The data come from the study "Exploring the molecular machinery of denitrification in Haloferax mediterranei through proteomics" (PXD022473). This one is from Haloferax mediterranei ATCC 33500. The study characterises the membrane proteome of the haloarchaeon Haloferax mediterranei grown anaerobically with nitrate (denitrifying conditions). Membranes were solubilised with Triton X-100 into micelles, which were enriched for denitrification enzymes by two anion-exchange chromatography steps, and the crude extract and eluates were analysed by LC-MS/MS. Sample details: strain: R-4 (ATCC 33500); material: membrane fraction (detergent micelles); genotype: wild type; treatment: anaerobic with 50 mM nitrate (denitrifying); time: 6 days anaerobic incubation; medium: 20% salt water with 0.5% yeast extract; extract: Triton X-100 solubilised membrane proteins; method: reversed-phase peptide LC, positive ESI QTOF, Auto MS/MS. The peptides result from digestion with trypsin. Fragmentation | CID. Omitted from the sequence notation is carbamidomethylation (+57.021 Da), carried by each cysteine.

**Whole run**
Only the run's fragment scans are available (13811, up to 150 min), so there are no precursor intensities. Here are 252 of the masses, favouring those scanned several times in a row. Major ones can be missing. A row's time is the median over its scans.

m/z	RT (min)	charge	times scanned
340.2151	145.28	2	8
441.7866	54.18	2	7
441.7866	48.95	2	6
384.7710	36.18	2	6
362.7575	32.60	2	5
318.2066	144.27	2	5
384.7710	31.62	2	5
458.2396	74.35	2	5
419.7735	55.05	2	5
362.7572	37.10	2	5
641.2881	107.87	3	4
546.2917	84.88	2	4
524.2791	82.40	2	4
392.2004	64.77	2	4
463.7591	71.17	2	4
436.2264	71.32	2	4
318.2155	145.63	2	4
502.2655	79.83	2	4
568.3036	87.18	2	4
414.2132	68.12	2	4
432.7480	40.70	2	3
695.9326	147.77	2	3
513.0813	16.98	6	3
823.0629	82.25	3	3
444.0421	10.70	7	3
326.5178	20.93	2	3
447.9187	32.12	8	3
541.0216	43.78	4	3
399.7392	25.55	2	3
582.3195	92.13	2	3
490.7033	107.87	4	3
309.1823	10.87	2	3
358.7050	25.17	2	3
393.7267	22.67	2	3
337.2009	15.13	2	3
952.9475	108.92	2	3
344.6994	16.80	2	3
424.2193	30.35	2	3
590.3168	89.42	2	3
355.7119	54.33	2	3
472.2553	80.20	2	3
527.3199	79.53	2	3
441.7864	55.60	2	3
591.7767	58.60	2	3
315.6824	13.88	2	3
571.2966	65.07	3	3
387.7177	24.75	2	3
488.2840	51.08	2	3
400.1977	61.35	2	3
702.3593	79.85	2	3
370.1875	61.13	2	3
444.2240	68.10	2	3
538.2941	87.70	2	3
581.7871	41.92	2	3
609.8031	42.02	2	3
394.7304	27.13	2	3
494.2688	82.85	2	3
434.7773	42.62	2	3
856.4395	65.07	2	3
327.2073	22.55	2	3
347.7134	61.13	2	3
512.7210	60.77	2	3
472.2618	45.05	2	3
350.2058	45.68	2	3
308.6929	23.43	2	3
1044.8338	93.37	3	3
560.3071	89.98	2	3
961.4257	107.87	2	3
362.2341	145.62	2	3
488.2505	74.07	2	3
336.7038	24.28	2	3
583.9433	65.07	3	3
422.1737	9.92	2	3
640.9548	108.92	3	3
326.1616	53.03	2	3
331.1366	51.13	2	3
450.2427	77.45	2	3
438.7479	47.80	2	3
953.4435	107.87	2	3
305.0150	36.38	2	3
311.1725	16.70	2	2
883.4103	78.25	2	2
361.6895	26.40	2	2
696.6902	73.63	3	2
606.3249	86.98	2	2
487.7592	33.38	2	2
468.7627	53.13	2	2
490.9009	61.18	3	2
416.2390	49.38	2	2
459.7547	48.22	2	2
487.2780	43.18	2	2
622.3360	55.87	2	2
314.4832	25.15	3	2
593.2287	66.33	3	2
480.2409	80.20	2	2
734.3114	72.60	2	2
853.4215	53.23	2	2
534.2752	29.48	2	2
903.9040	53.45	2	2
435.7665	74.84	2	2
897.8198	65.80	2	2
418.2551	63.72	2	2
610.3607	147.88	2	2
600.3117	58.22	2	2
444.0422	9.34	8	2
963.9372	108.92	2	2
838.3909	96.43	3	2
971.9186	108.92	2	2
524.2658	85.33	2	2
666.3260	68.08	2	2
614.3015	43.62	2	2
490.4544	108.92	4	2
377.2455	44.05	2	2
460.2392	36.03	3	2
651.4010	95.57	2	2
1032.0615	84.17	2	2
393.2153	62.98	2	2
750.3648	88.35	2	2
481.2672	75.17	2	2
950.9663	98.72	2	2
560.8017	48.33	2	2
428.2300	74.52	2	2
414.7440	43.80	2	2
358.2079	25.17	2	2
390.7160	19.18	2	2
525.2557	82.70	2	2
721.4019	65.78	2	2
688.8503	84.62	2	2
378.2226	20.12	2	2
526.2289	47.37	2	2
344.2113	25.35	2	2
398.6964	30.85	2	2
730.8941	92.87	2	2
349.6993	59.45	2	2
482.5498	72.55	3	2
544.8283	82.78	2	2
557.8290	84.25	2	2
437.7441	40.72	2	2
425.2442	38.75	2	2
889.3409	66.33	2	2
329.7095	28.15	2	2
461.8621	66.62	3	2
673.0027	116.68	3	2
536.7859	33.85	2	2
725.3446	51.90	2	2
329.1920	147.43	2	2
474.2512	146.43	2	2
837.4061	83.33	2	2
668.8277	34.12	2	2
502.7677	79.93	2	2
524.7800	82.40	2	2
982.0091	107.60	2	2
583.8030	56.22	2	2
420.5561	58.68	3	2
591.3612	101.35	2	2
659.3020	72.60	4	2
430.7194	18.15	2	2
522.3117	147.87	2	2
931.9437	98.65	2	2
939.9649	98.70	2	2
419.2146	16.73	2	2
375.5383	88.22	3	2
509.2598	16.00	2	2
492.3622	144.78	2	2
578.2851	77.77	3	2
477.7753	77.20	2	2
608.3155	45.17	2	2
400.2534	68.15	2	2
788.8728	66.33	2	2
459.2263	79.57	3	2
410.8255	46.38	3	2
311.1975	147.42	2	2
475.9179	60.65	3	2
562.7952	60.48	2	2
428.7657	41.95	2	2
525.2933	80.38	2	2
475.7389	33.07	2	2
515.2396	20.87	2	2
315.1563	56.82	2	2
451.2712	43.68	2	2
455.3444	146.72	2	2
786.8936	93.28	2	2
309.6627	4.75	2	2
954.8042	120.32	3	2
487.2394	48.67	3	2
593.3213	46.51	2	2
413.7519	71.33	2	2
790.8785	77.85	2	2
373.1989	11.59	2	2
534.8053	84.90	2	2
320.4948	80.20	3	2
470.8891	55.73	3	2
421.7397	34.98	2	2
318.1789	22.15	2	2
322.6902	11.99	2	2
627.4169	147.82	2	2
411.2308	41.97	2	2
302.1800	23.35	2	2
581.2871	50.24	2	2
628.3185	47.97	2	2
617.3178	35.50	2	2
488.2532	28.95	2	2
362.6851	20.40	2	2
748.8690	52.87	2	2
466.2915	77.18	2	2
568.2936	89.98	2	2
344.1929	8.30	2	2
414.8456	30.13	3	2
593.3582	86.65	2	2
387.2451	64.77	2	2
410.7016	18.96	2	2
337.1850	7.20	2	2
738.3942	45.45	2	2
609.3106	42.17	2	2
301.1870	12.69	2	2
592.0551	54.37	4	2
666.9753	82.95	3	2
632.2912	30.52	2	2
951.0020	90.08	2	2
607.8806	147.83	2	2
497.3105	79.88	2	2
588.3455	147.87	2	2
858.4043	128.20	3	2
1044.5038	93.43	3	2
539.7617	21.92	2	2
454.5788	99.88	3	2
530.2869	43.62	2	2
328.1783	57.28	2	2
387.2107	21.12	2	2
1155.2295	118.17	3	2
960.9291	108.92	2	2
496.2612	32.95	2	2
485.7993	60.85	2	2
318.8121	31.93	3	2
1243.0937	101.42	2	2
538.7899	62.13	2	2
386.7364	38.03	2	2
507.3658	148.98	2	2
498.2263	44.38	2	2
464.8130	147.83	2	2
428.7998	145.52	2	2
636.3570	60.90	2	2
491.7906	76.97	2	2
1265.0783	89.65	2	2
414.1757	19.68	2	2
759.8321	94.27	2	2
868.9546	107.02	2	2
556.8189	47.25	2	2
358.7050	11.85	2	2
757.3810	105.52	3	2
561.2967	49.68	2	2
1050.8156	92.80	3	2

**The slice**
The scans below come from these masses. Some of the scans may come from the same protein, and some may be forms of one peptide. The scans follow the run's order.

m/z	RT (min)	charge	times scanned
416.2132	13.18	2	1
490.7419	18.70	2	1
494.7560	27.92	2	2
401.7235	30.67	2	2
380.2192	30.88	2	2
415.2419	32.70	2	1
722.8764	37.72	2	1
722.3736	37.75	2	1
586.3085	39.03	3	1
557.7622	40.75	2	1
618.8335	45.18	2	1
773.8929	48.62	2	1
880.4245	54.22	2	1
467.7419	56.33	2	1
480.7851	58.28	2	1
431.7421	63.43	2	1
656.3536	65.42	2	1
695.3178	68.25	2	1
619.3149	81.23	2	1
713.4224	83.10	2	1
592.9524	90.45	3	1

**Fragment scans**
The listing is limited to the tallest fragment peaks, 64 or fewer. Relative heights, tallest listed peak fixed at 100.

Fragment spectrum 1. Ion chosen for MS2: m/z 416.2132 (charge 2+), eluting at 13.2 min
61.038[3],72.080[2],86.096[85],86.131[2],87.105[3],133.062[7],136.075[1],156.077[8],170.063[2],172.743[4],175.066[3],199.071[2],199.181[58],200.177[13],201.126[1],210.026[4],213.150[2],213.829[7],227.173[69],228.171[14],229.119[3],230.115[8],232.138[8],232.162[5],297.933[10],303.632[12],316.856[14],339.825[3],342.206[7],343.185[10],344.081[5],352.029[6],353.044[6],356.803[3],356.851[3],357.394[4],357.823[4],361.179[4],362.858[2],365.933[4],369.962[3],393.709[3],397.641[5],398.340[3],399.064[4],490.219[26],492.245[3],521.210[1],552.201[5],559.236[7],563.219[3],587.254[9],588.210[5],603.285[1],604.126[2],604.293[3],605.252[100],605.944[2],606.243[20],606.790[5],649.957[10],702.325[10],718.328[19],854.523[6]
Suggested sequence: IIDEEGR
Match confidence: 0.99
Protein: SDR family oxidoreductase (yusZ4, I3R2E7)
Annotated peaks:
- y5, 605.252
- imm(L/I), 86.096
- b2, 227.173
- a2, 199.181
- y4, 490.219
- y6, 718.328
- y2, 232.138
- y3, 361.179

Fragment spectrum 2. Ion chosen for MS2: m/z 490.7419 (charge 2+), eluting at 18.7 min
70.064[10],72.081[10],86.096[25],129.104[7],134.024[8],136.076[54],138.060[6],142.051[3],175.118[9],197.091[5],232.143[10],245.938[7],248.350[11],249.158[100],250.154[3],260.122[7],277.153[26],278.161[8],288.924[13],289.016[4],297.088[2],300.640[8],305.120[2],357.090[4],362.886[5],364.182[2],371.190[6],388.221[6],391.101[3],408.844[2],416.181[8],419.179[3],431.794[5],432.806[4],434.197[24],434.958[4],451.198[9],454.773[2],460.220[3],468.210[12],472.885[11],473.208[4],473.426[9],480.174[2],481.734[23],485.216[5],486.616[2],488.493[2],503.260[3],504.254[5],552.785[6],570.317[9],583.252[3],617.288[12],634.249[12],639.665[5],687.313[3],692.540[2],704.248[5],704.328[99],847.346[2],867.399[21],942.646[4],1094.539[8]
Suggested sequence: LYSNDGVGR
Match confidence: 0.99
Protein: Methyltransferase domain-containing protein (C439_06805, M0J3F6)
Annotated peaks:
- a2, 249.158
- y7, 704.328
- imm(Y), 136.076
- b2, 277.153
- imm(L/I), 86.096
- y8++, 434.197
- parent-H2O++, 481.734
- y8, 867.399
- y6, 617.288
- imm(V), 72.081
- y2, 232.143
- y1, 175.118
- y6-NH3++, 300.640
- y4, 388.221
- y5, 503.260
- y7-NH3, 687.313
- b4-H2O, 460.220
- b3, 364.182

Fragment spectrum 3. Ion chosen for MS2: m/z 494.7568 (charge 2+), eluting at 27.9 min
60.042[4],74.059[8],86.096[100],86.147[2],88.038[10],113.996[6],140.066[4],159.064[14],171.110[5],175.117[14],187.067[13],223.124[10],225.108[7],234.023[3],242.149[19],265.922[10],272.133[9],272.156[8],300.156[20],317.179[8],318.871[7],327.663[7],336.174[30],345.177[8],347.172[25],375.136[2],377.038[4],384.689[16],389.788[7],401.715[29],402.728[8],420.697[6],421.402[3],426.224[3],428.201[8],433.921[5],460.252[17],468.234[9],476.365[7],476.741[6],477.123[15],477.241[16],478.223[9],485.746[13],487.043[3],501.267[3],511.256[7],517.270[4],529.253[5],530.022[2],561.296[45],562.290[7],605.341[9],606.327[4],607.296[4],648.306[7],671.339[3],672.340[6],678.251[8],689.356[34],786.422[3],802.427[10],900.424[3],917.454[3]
Suggested sequence: ADIQTLGDR
Match confidence: 0.99
Protein: SDR family oxidoreductase (yusZ4, I3R2E7)
Annotated peaks:
- imm(L/I), 86.096
- y5, 561.296
- y6, 689.356
- y6-H2O++, 336.174
- y7++, 401.715
- y3, 347.172
- b3, 300.156
- int IQ, 242.149
- y4, 460.252
- y1, 175.117
- b2, 187.067
- parent-H2O++, 485.746
- y7, 802.427
- imm(D), 88.038
- y2-H2O, 272.133
- y6++, 345.177
- imm(T), 74.059
- a3, 272.156
- b5-H2O, 511.256
- y6-NH3, 672.340
- b5, 529.253
- int LG, 171.110
- y8, 917.454
- y8-NH3, 900.424
- y6-H2O, 671.339

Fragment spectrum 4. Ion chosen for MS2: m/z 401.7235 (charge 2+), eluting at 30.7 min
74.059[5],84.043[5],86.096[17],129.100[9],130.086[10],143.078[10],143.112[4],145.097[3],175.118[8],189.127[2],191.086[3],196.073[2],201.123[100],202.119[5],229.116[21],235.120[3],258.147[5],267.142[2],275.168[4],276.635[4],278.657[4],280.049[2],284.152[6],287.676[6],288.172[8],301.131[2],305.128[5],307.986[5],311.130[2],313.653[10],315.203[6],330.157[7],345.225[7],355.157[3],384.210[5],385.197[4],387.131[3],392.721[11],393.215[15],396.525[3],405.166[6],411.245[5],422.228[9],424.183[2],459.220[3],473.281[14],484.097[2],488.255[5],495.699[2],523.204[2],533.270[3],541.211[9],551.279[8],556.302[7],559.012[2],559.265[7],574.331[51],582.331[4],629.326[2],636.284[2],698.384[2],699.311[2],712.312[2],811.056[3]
Suggested sequence: DITQGLR
Match confidence: 0.75
Protein: UPF0145 protein HFX_1454 (HFX_1454, I3R4K2), if the peptide is right
Annotated peaks:
- a2, 201.123
- y5, 574.331
- b2, 229.116
- imm(L/I), 86.096
- parent-NH3++, 393.215
- y4, 473.281
- parent-H2O++, 392.721
- y1, 175.118
- y3, 345.225
- imm(Q-NH3), 84.043
- imm(T), 74.059

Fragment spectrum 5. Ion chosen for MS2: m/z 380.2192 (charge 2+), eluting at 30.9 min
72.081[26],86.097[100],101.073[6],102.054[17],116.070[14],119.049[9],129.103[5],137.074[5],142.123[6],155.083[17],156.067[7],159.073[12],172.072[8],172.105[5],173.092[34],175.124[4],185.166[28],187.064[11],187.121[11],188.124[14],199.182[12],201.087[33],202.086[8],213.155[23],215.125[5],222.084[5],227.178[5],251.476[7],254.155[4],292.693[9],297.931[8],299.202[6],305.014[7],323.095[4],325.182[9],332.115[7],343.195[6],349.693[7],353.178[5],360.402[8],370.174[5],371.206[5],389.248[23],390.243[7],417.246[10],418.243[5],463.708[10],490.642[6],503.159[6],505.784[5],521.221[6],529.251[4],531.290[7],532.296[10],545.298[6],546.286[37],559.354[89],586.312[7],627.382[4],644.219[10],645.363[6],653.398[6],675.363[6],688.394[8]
Suggested sequence: AEGLTLR
Match confidence: 0.75
Protein: Cytochrome C oxidase subunit I (coxA2, I3R5C8), if the peptide is right
Annotated peaks:
- imm(L/I), 86.097
- y5, 559.354
- a2, 173.092
- b2, 201.087
- y3, 389.248
- imm(E), 102.054
- y6, 688.394
- b4-H2O, 353.178

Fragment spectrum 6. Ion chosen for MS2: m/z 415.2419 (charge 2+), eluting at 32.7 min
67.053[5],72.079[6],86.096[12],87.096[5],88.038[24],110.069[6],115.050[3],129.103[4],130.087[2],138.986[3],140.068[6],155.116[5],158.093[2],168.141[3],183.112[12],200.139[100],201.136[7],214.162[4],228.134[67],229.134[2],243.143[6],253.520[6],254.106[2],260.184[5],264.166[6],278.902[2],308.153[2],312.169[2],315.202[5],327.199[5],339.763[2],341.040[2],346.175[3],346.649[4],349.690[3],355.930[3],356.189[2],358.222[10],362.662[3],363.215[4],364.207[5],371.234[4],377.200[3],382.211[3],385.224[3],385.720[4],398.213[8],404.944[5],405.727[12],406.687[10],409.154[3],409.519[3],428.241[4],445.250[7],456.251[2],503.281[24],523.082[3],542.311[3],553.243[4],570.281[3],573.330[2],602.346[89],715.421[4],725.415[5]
Suggested sequence: NIVGGELK
Match confidence: 0.90
Protein: UPF0145 protein HFX_1454 (HFX_1454, I3R4K2)
Annotated peaks:
- a2, 200.139
- y6, 602.346
- b2, 228.134
- y5, 503.281
- imm(L/I), 86.096
- y7++, 358.222
- imm(V), 72.079
- y5-H2O++, 243.143
- b3, 327.199
- y7, 715.421
- y1-H2O, 129.103
- y3-H2O, 371.234
- y4-H2O, 428.241
- int GG, 115.050
- b6, 570.281
- y1-NH3, 130.087

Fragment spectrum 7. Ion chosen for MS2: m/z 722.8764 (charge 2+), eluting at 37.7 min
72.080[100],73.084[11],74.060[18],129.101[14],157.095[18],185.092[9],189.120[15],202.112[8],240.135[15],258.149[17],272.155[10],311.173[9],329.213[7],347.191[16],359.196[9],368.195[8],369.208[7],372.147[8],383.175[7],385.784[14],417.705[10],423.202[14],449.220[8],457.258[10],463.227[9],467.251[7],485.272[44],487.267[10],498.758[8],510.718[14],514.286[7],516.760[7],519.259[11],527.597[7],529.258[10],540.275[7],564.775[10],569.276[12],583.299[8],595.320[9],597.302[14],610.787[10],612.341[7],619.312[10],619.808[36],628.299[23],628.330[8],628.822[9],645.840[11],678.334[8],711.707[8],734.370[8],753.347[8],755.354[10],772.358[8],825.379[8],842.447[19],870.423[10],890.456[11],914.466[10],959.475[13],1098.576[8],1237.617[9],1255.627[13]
Suggested sequence: VTGVGAPQQSATTGVA selected as M+1
Match confidence: 0.70
Protein: DUF4013 domain-containing protein (BM92_10040, A0A059TVP5), if the peptide is right
Annotated peaks:
- imm(V), 72.080
- b6, 485.272
- imm(T), 74.060
- b3, 258.149
- y4, 347.191
- y2, 189.120
- b3-H2O, 240.135
- y10, 959.475
- b14, 1255.627
- imm(V) M+1, 73.084
- b14-H2O, 1237.617
- y8, 734.370

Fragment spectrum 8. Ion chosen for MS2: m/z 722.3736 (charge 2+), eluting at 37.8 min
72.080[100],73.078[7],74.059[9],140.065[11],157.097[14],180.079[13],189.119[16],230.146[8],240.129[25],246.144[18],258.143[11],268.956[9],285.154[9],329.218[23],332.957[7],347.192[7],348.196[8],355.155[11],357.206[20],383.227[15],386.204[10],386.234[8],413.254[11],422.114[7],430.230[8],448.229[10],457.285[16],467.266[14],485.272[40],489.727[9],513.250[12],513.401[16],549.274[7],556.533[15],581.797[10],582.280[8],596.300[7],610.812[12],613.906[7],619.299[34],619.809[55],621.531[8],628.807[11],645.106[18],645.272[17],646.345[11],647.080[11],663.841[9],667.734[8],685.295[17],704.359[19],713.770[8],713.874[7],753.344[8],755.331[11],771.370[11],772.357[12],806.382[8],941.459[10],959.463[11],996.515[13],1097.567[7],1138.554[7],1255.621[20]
Suggested sequence: VTGVGAPQQSATTGVA
Match confidence: 0.90
Protein: DUF4013 domain-containing protein (BM92_10040, A0A059TVP5)
Annotated peaks:
- imm(V), 72.080
- b6, 485.272
- a4, 329.218
- b14, 1255.621
- b4, 357.206
- y3, 246.144
- b6-H2O, 467.266
- b11, 996.515
- b3, 258.143
- y10, 959.463
- y10-H2O, 941.459
- imm(T), 74.059
- int GVGA, 285.154
- a3, 230.146
- y5-H2O, 430.230
- y4, 347.192
- b12, 1097.567
- parent-NH3++, 713.874

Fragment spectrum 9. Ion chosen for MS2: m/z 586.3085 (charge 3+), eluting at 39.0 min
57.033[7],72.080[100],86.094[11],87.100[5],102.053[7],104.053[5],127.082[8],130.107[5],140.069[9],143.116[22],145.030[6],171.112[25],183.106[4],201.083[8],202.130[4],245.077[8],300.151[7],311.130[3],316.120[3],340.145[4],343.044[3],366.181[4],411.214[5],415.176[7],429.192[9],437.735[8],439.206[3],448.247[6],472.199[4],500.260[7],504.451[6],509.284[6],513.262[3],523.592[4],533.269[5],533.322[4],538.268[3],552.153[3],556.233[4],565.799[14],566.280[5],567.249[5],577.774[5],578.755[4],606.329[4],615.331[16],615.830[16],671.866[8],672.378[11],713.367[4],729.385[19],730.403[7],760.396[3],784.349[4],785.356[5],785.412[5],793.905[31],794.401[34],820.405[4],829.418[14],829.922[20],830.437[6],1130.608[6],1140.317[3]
Suggested sequence: VAEDIVNAASSTKPQAR
Match confidence: 0.90
Protein: SDR family oxidoreductase (yusZ4, I3R2E7)
Annotated peaks:
- imm(V), 72.080
- b8-H2O, 794.401
- y15++, 793.905
- b2, 171.112
- a2, 143.116
- y16++ M+1, 829.922
- y14++, 729.385
- y12++ M+1, 615.830
- y12++, 615.331
- y11++, 565.799
- y16++, 829.418
- imm(L/I), 86.094
- int AEDI, 429.192
- y13++, 671.866
- int ED, 245.077
- y8++, 437.735
- b3, 300.151
- y10-NH3++, 500.260
- b4, 415.176
- imm(E), 102.053
- y11, 1130.608
- y15-NH3++, 785.412
- y12-H2O++, 606.329
- y16-H2O++, 820.405

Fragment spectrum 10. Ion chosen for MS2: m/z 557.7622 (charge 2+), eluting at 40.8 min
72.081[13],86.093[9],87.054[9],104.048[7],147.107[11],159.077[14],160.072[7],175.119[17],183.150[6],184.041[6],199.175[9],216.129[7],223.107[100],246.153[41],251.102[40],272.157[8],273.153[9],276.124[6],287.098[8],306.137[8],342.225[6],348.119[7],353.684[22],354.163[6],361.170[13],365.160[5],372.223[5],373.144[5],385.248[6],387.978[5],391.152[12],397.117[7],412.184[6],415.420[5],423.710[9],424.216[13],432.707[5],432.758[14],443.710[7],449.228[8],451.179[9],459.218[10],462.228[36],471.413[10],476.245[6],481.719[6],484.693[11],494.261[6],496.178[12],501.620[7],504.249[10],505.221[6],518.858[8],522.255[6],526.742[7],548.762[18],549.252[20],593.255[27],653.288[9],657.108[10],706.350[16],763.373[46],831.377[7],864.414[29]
Suggested sequence: SYTGLMTDAR
Match confidence: 0.99
Protein: UPF0145 protein HFX_1454 (HFX_1454, I3R4K2)
Annotated peaks:
- a2, 223.107
- y7, 763.373
- y2, 246.153
- b2, 251.102
- y4, 462.228
- y8, 864.414
- y6++, 353.684
- parent-NH3++, 549.252
- parent-H2O++, 548.762
- y1, 175.119
- y6, 706.350
- int TG, 159.077
- b5-H2O, 504.249
- y8-H2O++, 423.710
- b6, 653.288
- int TGL, 272.157
- int MTD, 348.119
- b5, 522.255
- a5, 494.261

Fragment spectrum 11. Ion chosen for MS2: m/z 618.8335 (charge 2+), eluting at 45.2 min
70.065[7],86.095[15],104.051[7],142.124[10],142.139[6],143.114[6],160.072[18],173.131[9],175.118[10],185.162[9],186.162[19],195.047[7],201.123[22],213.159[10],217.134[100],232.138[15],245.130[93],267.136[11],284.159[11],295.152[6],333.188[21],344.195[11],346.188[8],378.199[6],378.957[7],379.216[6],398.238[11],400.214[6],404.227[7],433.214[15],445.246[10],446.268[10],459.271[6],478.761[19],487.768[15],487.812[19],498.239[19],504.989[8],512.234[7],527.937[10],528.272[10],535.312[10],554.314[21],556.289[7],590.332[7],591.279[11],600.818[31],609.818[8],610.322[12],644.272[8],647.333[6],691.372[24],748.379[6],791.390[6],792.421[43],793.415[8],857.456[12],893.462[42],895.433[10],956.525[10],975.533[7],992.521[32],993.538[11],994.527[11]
Suggested sequence: MIVTTTGSITGR
Match confidence: 0.99
Protein: UPF0145 protein HFX_1454 (HFX_1454, I3R4K2)
Annotated peaks:
- a2, 217.134
- b2, 245.130
- y8, 792.421
- y9, 893.462
- y10, 992.521
- y7, 691.372
- int VT, 201.123
- y3, 333.188
- y2, 232.138
- imm(L/I), 86.095
- y10-H2O++, 487.768
- parent-NH3++, 610.322
- b3, 344.195
- b5-H2O, 528.272
- y1, 175.118
- y4, 446.268
- b4, 445.246
- int IV, 213.159
- int IV-CO, 185.162
- y7++, 346.188
- parent-H2O++, 609.818
- imm(M), 104.051
- y6, 590.332
- b6, 647.333
- b8, 791.390

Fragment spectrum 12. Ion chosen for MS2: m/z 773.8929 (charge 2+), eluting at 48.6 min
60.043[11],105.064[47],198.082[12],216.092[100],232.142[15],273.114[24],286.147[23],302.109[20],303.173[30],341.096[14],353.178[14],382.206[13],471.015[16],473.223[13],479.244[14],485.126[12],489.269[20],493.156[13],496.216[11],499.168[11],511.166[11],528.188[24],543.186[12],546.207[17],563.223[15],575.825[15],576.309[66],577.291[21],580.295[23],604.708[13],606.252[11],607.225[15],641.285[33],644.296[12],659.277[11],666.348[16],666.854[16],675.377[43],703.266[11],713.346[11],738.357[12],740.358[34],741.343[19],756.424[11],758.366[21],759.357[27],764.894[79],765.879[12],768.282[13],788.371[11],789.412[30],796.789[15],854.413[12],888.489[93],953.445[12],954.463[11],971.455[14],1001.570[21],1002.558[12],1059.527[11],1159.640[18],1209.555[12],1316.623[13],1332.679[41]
Suggested sequence: SQGDGTIVNVSSVAGR
Match confidence: 0.99
Protein: SDR family oxidoreductase (yusZ4, I3R2E7)
Annotated peaks:
- y9, 888.489
- parent-H2O++, 764.894
- y6, 576.309
- y7, 675.377
- b8-H2O, 740.358
- b7-H2O, 641.285
- y3, 303.173
- y8, 789.412
- y3-NH3, 286.147
- b8, 758.366
- y10, 1001.570
- b8-NH3, 741.343
- y12, 1159.640
- y14++ M+1, 666.854
- y14++, 666.348
- y2, 232.142

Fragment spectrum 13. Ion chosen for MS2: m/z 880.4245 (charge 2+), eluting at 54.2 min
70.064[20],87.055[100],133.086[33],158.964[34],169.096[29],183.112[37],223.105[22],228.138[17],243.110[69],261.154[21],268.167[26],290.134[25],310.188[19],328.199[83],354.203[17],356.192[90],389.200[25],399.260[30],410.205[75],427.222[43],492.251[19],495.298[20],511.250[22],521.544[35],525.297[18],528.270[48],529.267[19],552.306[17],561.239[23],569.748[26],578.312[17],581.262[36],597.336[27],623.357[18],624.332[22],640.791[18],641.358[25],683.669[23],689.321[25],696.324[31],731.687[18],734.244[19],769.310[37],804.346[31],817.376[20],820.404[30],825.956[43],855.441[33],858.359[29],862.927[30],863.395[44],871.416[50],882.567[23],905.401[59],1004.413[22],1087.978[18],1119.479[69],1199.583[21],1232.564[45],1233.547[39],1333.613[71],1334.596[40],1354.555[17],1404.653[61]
Suggested sequence: GANIATLDVTDQGDVDR
Match confidence: 0.99
Protein: SDR family oxidoreductase (yusZ4, I3R2E7)
Annotated peaks:
- imm(N), 87.055
- b4, 356.192
- a4, 328.199
- b5-NH3, 410.205
- y12, 1333.613
- y10, 1119.479
- b3, 243.110
- y13, 1404.653
- y8, 905.401
- parent-H2O++, 871.416
- b6, 528.270
- y11, 1232.564
- b5, 427.222
- b9, 855.441
- y7, 804.346
- int IATL, 399.260
- y6, 689.321
- b7, 641.358
- b6-NH3, 511.250
- b7-NH3, 624.332
- b12, 1199.583
- b7-H2O, 623.357

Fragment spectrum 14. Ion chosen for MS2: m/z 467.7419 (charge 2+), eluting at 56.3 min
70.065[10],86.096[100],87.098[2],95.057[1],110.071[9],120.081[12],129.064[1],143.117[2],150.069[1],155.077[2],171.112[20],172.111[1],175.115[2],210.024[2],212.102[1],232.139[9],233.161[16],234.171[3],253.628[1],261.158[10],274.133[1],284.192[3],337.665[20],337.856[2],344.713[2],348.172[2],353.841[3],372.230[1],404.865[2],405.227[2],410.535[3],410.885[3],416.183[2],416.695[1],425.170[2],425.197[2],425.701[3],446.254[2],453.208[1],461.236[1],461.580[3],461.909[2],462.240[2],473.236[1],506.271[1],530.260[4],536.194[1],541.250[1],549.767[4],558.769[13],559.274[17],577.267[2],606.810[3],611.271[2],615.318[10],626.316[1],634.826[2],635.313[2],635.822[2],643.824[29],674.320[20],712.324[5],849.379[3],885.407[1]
Suggested sequence: FLPDTWR
Match confidence: 0.65
Protein: SDR family oxidoreductase (yusZ4, I3R2E7), if the peptide is right
Annotated peaks:
- imm(L/I), 86.096
- y5, 674.320
- y5++, 337.665
- a2, 233.161
- imm(F), 120.081
- imm(P), 70.065
- b2, 261.158
- y3, 462.240
- y1, 175.115
- y4, 577.267
- imm(L/I) M+1, 87.098
- b4, 473.236
Probably mixed in: LGLGPLHTTYDGR [z=3] - b2 171.112, y2 232.139, b3 284.192, y5 611.271, y6 712.324, y7 849.379

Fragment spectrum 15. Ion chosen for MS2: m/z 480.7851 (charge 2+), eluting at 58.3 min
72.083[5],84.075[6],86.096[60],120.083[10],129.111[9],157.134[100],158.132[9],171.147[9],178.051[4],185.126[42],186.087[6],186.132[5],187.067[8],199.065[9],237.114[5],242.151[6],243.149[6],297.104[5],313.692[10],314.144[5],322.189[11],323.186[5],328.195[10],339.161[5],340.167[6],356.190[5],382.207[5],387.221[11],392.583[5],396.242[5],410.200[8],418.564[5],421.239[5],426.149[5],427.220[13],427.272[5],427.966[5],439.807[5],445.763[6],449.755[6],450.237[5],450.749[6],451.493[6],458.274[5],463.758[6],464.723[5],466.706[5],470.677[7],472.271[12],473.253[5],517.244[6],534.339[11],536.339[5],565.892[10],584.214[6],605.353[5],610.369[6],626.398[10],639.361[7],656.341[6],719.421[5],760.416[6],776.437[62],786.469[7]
Suggested sequence: AIGNALVFR
Match confidence: 0.95
Protein: histidine kinase (E6P09_06040, A0A4P8PAG3)
Annotated peaks:
- a2, 157.134
- y7, 776.437
- imm(L/I), 86.096
- b2, 185.126
- parent-NH3++, 472.271
- y2, 322.189
- y4, 534.339
- imm(F), 120.083
- a4, 328.195
- b5-NH3, 410.200
- int NA, 186.087
- b3, 242.151
- b4, 356.190
- y6, 719.421
- b4-NH3, 339.161
- imm(V), 72.083

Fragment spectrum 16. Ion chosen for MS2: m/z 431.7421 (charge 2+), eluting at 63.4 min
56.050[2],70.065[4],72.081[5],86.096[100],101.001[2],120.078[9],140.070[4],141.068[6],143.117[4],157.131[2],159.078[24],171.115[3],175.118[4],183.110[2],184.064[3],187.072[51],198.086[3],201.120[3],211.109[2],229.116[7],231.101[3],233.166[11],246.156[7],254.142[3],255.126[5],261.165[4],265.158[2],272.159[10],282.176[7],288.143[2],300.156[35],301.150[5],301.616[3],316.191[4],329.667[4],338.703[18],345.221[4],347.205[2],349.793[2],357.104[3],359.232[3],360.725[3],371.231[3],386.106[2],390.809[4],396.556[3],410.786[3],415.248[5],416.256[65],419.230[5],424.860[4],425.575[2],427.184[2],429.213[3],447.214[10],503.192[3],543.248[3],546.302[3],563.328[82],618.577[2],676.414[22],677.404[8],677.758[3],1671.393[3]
Suggested sequence: DALFGLAR
Match confidence: 0.95
Protein: SDR family oxidoreductase (yusZ4, I3R2E7)
Annotated peaks:
- imm(L/I), 86.096
- y5, 563.328
- y4, 416.256
- b2, 187.072
- b3, 300.156
- a2, 159.078
- y6, 676.414
- a3, 272.159
- imm(F), 120.078
- y2, 246.156
- y1, 175.118
- y5-NH3, 546.302
- b4-H2O, 429.213

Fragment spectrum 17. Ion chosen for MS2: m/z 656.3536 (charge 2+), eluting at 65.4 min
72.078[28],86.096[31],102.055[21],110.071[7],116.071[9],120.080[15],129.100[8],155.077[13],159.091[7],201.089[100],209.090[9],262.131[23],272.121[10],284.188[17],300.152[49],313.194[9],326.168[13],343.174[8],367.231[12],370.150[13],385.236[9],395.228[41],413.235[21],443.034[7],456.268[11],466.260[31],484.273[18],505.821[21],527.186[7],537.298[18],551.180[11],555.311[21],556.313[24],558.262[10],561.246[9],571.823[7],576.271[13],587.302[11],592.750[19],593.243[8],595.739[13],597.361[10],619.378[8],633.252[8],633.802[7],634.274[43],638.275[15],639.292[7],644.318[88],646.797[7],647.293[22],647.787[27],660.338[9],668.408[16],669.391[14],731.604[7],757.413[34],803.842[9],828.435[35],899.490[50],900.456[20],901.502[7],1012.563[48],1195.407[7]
Suggested sequence: EAVLAALGPVEDK
Match confidence: 0.90
Protein: Methyltransferase domain-containing protein (C439_06805, M0J3F6)
Annotated peaks:
- b2, 201.089
- y6, 644.318
- y9, 899.490
- b3, 300.152
- y10, 1012.563
- b4-H2O, 395.228
- y8, 828.435
- y7, 757.413
- imm(L/I), 86.096
- b5-H2O, 466.260
- imm(V), 72.078
- y11++, 556.313
- b4, 413.235
- b6, 555.311
- a1, 102.055
- b6-H2O, 537.298
- b5, 484.273
- b7, 668.408
- int PVE, 326.168
- int LGPV, 367.231
- y5, 587.302

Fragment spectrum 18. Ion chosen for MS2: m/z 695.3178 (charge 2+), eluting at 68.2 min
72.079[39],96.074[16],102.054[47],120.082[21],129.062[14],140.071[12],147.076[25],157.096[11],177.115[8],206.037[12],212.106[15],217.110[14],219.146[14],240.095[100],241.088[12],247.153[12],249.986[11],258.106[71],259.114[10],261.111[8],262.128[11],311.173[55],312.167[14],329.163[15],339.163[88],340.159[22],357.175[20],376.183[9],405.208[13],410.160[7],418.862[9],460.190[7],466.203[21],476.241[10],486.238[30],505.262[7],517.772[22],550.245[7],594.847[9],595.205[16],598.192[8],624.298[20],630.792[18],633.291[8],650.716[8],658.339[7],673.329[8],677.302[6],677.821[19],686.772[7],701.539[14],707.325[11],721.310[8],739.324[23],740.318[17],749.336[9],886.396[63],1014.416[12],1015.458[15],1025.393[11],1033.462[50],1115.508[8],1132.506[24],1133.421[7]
Suggested sequence: EQVFFDTFNDK
Match confidence: 0.99
Protein: Methyltransferase domain-containing protein (C439_06805, M0J3F6)
Annotated peaks:
- b2-H2O, 240.095
- b3-H2O, 339.163
- b2, 258.106
- y7, 886.396
- y8, 1033.462
- a1, 102.054
- imm(V), 72.079
- b4-H2O, 486.238
- y6, 739.324
- imm(F), 120.082
- y5, 624.298
- b3, 357.175
- y10++, 630.792
- y8-H2O, 1015.458
- y3, 376.183
- y6-H2O, 721.310
- y9-NH3, 1115.508
- b5-H2O, 633.291

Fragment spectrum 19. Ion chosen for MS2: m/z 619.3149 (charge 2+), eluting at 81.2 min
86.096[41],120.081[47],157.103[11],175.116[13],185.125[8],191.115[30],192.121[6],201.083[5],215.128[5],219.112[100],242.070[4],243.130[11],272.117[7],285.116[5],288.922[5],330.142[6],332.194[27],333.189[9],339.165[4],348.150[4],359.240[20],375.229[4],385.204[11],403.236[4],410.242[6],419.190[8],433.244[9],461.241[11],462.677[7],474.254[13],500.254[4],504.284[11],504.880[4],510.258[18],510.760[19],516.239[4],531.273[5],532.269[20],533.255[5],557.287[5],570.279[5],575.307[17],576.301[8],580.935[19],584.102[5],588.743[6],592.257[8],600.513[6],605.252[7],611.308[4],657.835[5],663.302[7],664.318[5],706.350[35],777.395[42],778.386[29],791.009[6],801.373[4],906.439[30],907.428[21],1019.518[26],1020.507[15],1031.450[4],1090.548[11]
Suggested sequence: FALEAMTDALR
Match confidence: 0.99
Protein: SDR family oxidoreductase (yusZ4, I3R2E7)
Annotated peaks:
- b2, 219.112
- imm(F), 120.081
- y7, 777.395
- imm(L/I), 86.096
- y6, 706.350
- a2, 191.115
- y8, 906.439
- b3, 332.194
- y9, 1019.518
- b5, 532.269
- y3, 359.240
- y9++ M+1, 510.760
- y9++, 510.258
- y5, 575.307
- y1, 175.116
- y10, 1090.548
- int ALEA, 385.204
- int LE, 243.130
- b4, 461.241
- a4, 433.244
- int AL, 185.125
- b6, 663.302
- a2 M+1, 192.121

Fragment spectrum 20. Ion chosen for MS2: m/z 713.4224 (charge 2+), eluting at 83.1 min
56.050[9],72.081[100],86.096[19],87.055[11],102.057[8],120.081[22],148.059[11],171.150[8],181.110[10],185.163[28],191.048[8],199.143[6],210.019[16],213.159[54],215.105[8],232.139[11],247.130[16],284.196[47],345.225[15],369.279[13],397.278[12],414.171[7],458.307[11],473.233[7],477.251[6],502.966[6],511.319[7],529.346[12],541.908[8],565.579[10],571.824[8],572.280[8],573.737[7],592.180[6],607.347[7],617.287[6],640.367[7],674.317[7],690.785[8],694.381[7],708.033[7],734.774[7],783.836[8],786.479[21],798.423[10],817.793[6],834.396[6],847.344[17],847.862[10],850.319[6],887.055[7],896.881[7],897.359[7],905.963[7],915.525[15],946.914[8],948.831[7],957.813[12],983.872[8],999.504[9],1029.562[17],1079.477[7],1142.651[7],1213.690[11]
Suggested sequence: VIALNESAVAILGR
Match confidence: 0.99
Protein: histidine kinase (E6P09_06040, A0A4P8PAG3)
Annotated peaks:
- imm(V), 72.081
- b2, 213.159
- b3, 284.196
- a2, 185.163
- y8, 786.479
- imm(L/I), 86.096
- y10, 1029.562
- y3, 345.225
- y9, 915.525
- b4, 397.278
- y5, 529.346
- y2, 232.139
- imm(N), 87.055
- y4, 458.307
- y12, 1213.690
- b8, 798.423
- y11++, 571.824
- b6, 640.367
- y12++, 607.347
- y11, 1142.651
- b5, 511.319

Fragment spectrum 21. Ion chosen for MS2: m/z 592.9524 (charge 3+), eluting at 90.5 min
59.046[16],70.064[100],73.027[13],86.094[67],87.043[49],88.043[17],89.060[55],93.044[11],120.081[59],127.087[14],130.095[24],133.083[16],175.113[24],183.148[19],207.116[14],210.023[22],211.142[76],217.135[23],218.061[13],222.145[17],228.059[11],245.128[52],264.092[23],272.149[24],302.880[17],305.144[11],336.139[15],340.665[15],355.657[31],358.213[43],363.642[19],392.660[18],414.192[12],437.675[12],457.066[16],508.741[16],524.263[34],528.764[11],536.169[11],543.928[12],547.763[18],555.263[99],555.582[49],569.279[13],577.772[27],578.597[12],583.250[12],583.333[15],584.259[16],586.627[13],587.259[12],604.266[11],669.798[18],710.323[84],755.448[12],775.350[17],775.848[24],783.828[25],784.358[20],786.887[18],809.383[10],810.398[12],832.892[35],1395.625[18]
Suggested sequence: LPFPDNHFDAVFAMR
Match confidence: 0.90
Protein: Methyltransferase domain-containing protein (C439_06805, M0J3F6)
Annotated peaks:
- imm(P), 70.064
- y12++, 710.323
- b2, 211.142
- imm(L/I), 86.094
- imm(F), 120.081
- b3, 358.213
- y4, 524.263
- b10++, 577.772
- y13-NH3++ M+1, 775.848
- a2, 183.148
- y13-NH3++, 775.350
- y7, 809.383

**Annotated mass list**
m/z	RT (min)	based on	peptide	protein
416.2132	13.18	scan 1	IIDEEGR	yusZ4
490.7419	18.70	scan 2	LYSNDGVGR	Methyltransferase domain-containing protein (M0J3F6)
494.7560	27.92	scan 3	ADIQTLGDR	yusZ4
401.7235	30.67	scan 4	DITQGLR (uncertain)	UPF0145 protein HFX_1454 (I3R4K2), if the peptide is right
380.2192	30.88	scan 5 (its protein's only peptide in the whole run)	AEGLTLR (uncertain)	coxA2, if the peptide is right (rests on one peptide)
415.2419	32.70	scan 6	NIVGGELK	UPF0145 protein HFX_1454 (I3R4K2)
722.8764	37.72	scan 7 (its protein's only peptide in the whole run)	VTGVGAPQQSATTGVA selected as M+1 (uncertain)	DUF4013 domain-containing protein (A0A059TVP5), if the peptide is right (rests on one peptide)
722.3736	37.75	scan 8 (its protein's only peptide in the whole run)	VTGVGAPQQSATTGVA	DUF4013 domain-containing protein (A0A059TVP5) (rests on one peptide)
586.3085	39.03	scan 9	VAEDIVNAASSTKPQAR	yusZ4
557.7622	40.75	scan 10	SYTGLMTDAR	UPF0145 protein HFX_1454 (I3R4K2)
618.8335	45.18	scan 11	MIVTTTGSITGR	UPF0145 protein HFX_1454 (I3R4K2)
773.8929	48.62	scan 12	SQGDGTIVNVSSVAGR	yusZ4
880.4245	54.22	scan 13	GANIATLDVTDQGDVDR	yusZ4
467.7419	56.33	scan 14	FLPDTWR (uncertain)	yusZ4, if the peptide is right
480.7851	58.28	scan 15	AIGNALVFR	histidine kinase (A0A4P8PAG3)
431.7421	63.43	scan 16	DALFGLAR	yusZ4
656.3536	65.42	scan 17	EAVLAALGPVEDK	Methyltransferase domain-containing protein (M0J3F6)
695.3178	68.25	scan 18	EQVFFDTFNDK	Methyltransferase domain-containing protein (M0J3F6)
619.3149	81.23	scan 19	FALEAMTDALR	yusZ4
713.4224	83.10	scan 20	VIALNESAVAILGR	histidine kinase (A0A4P8PAG3)
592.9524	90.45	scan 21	LPFPDNHFDAVFAMR	Methyltransferase domain-containing protein (M0J3F6)

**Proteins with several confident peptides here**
- Scans 1, 3, 9, 12, 13, 16 and 19: 7 peptides of SDR family oxidoreductase (yusZ4, I3R2E7). These scans cover residues 38-63, 68-74, 122-137, 151-161, 233-249 and 271-278 of its 281 residues. Scan 14 may belong here too.
- Scans 2, 17, 18 and 21: 4 peptides of Methyltransferase domain-containing protein (C439_06805, M0J3F6). These scans cover residues 37-49, 108-122, 143-153 and 169-177 of its 255 residues.
- Scans 6, 10 and 11: 3 peptides of UPF0145 protein HFX_1454 (HFX_1454, I3R4K2). These scans cover residues 1-12 and 41-58 of its 108 residues. Scan 4 may belong here too.
- Scans 15 and 20: 2 peptides of histidine kinase (E6P09_06040, A0A4P8PAG3). These scans cover residues 274-287 and 339-347 of its 586 residues.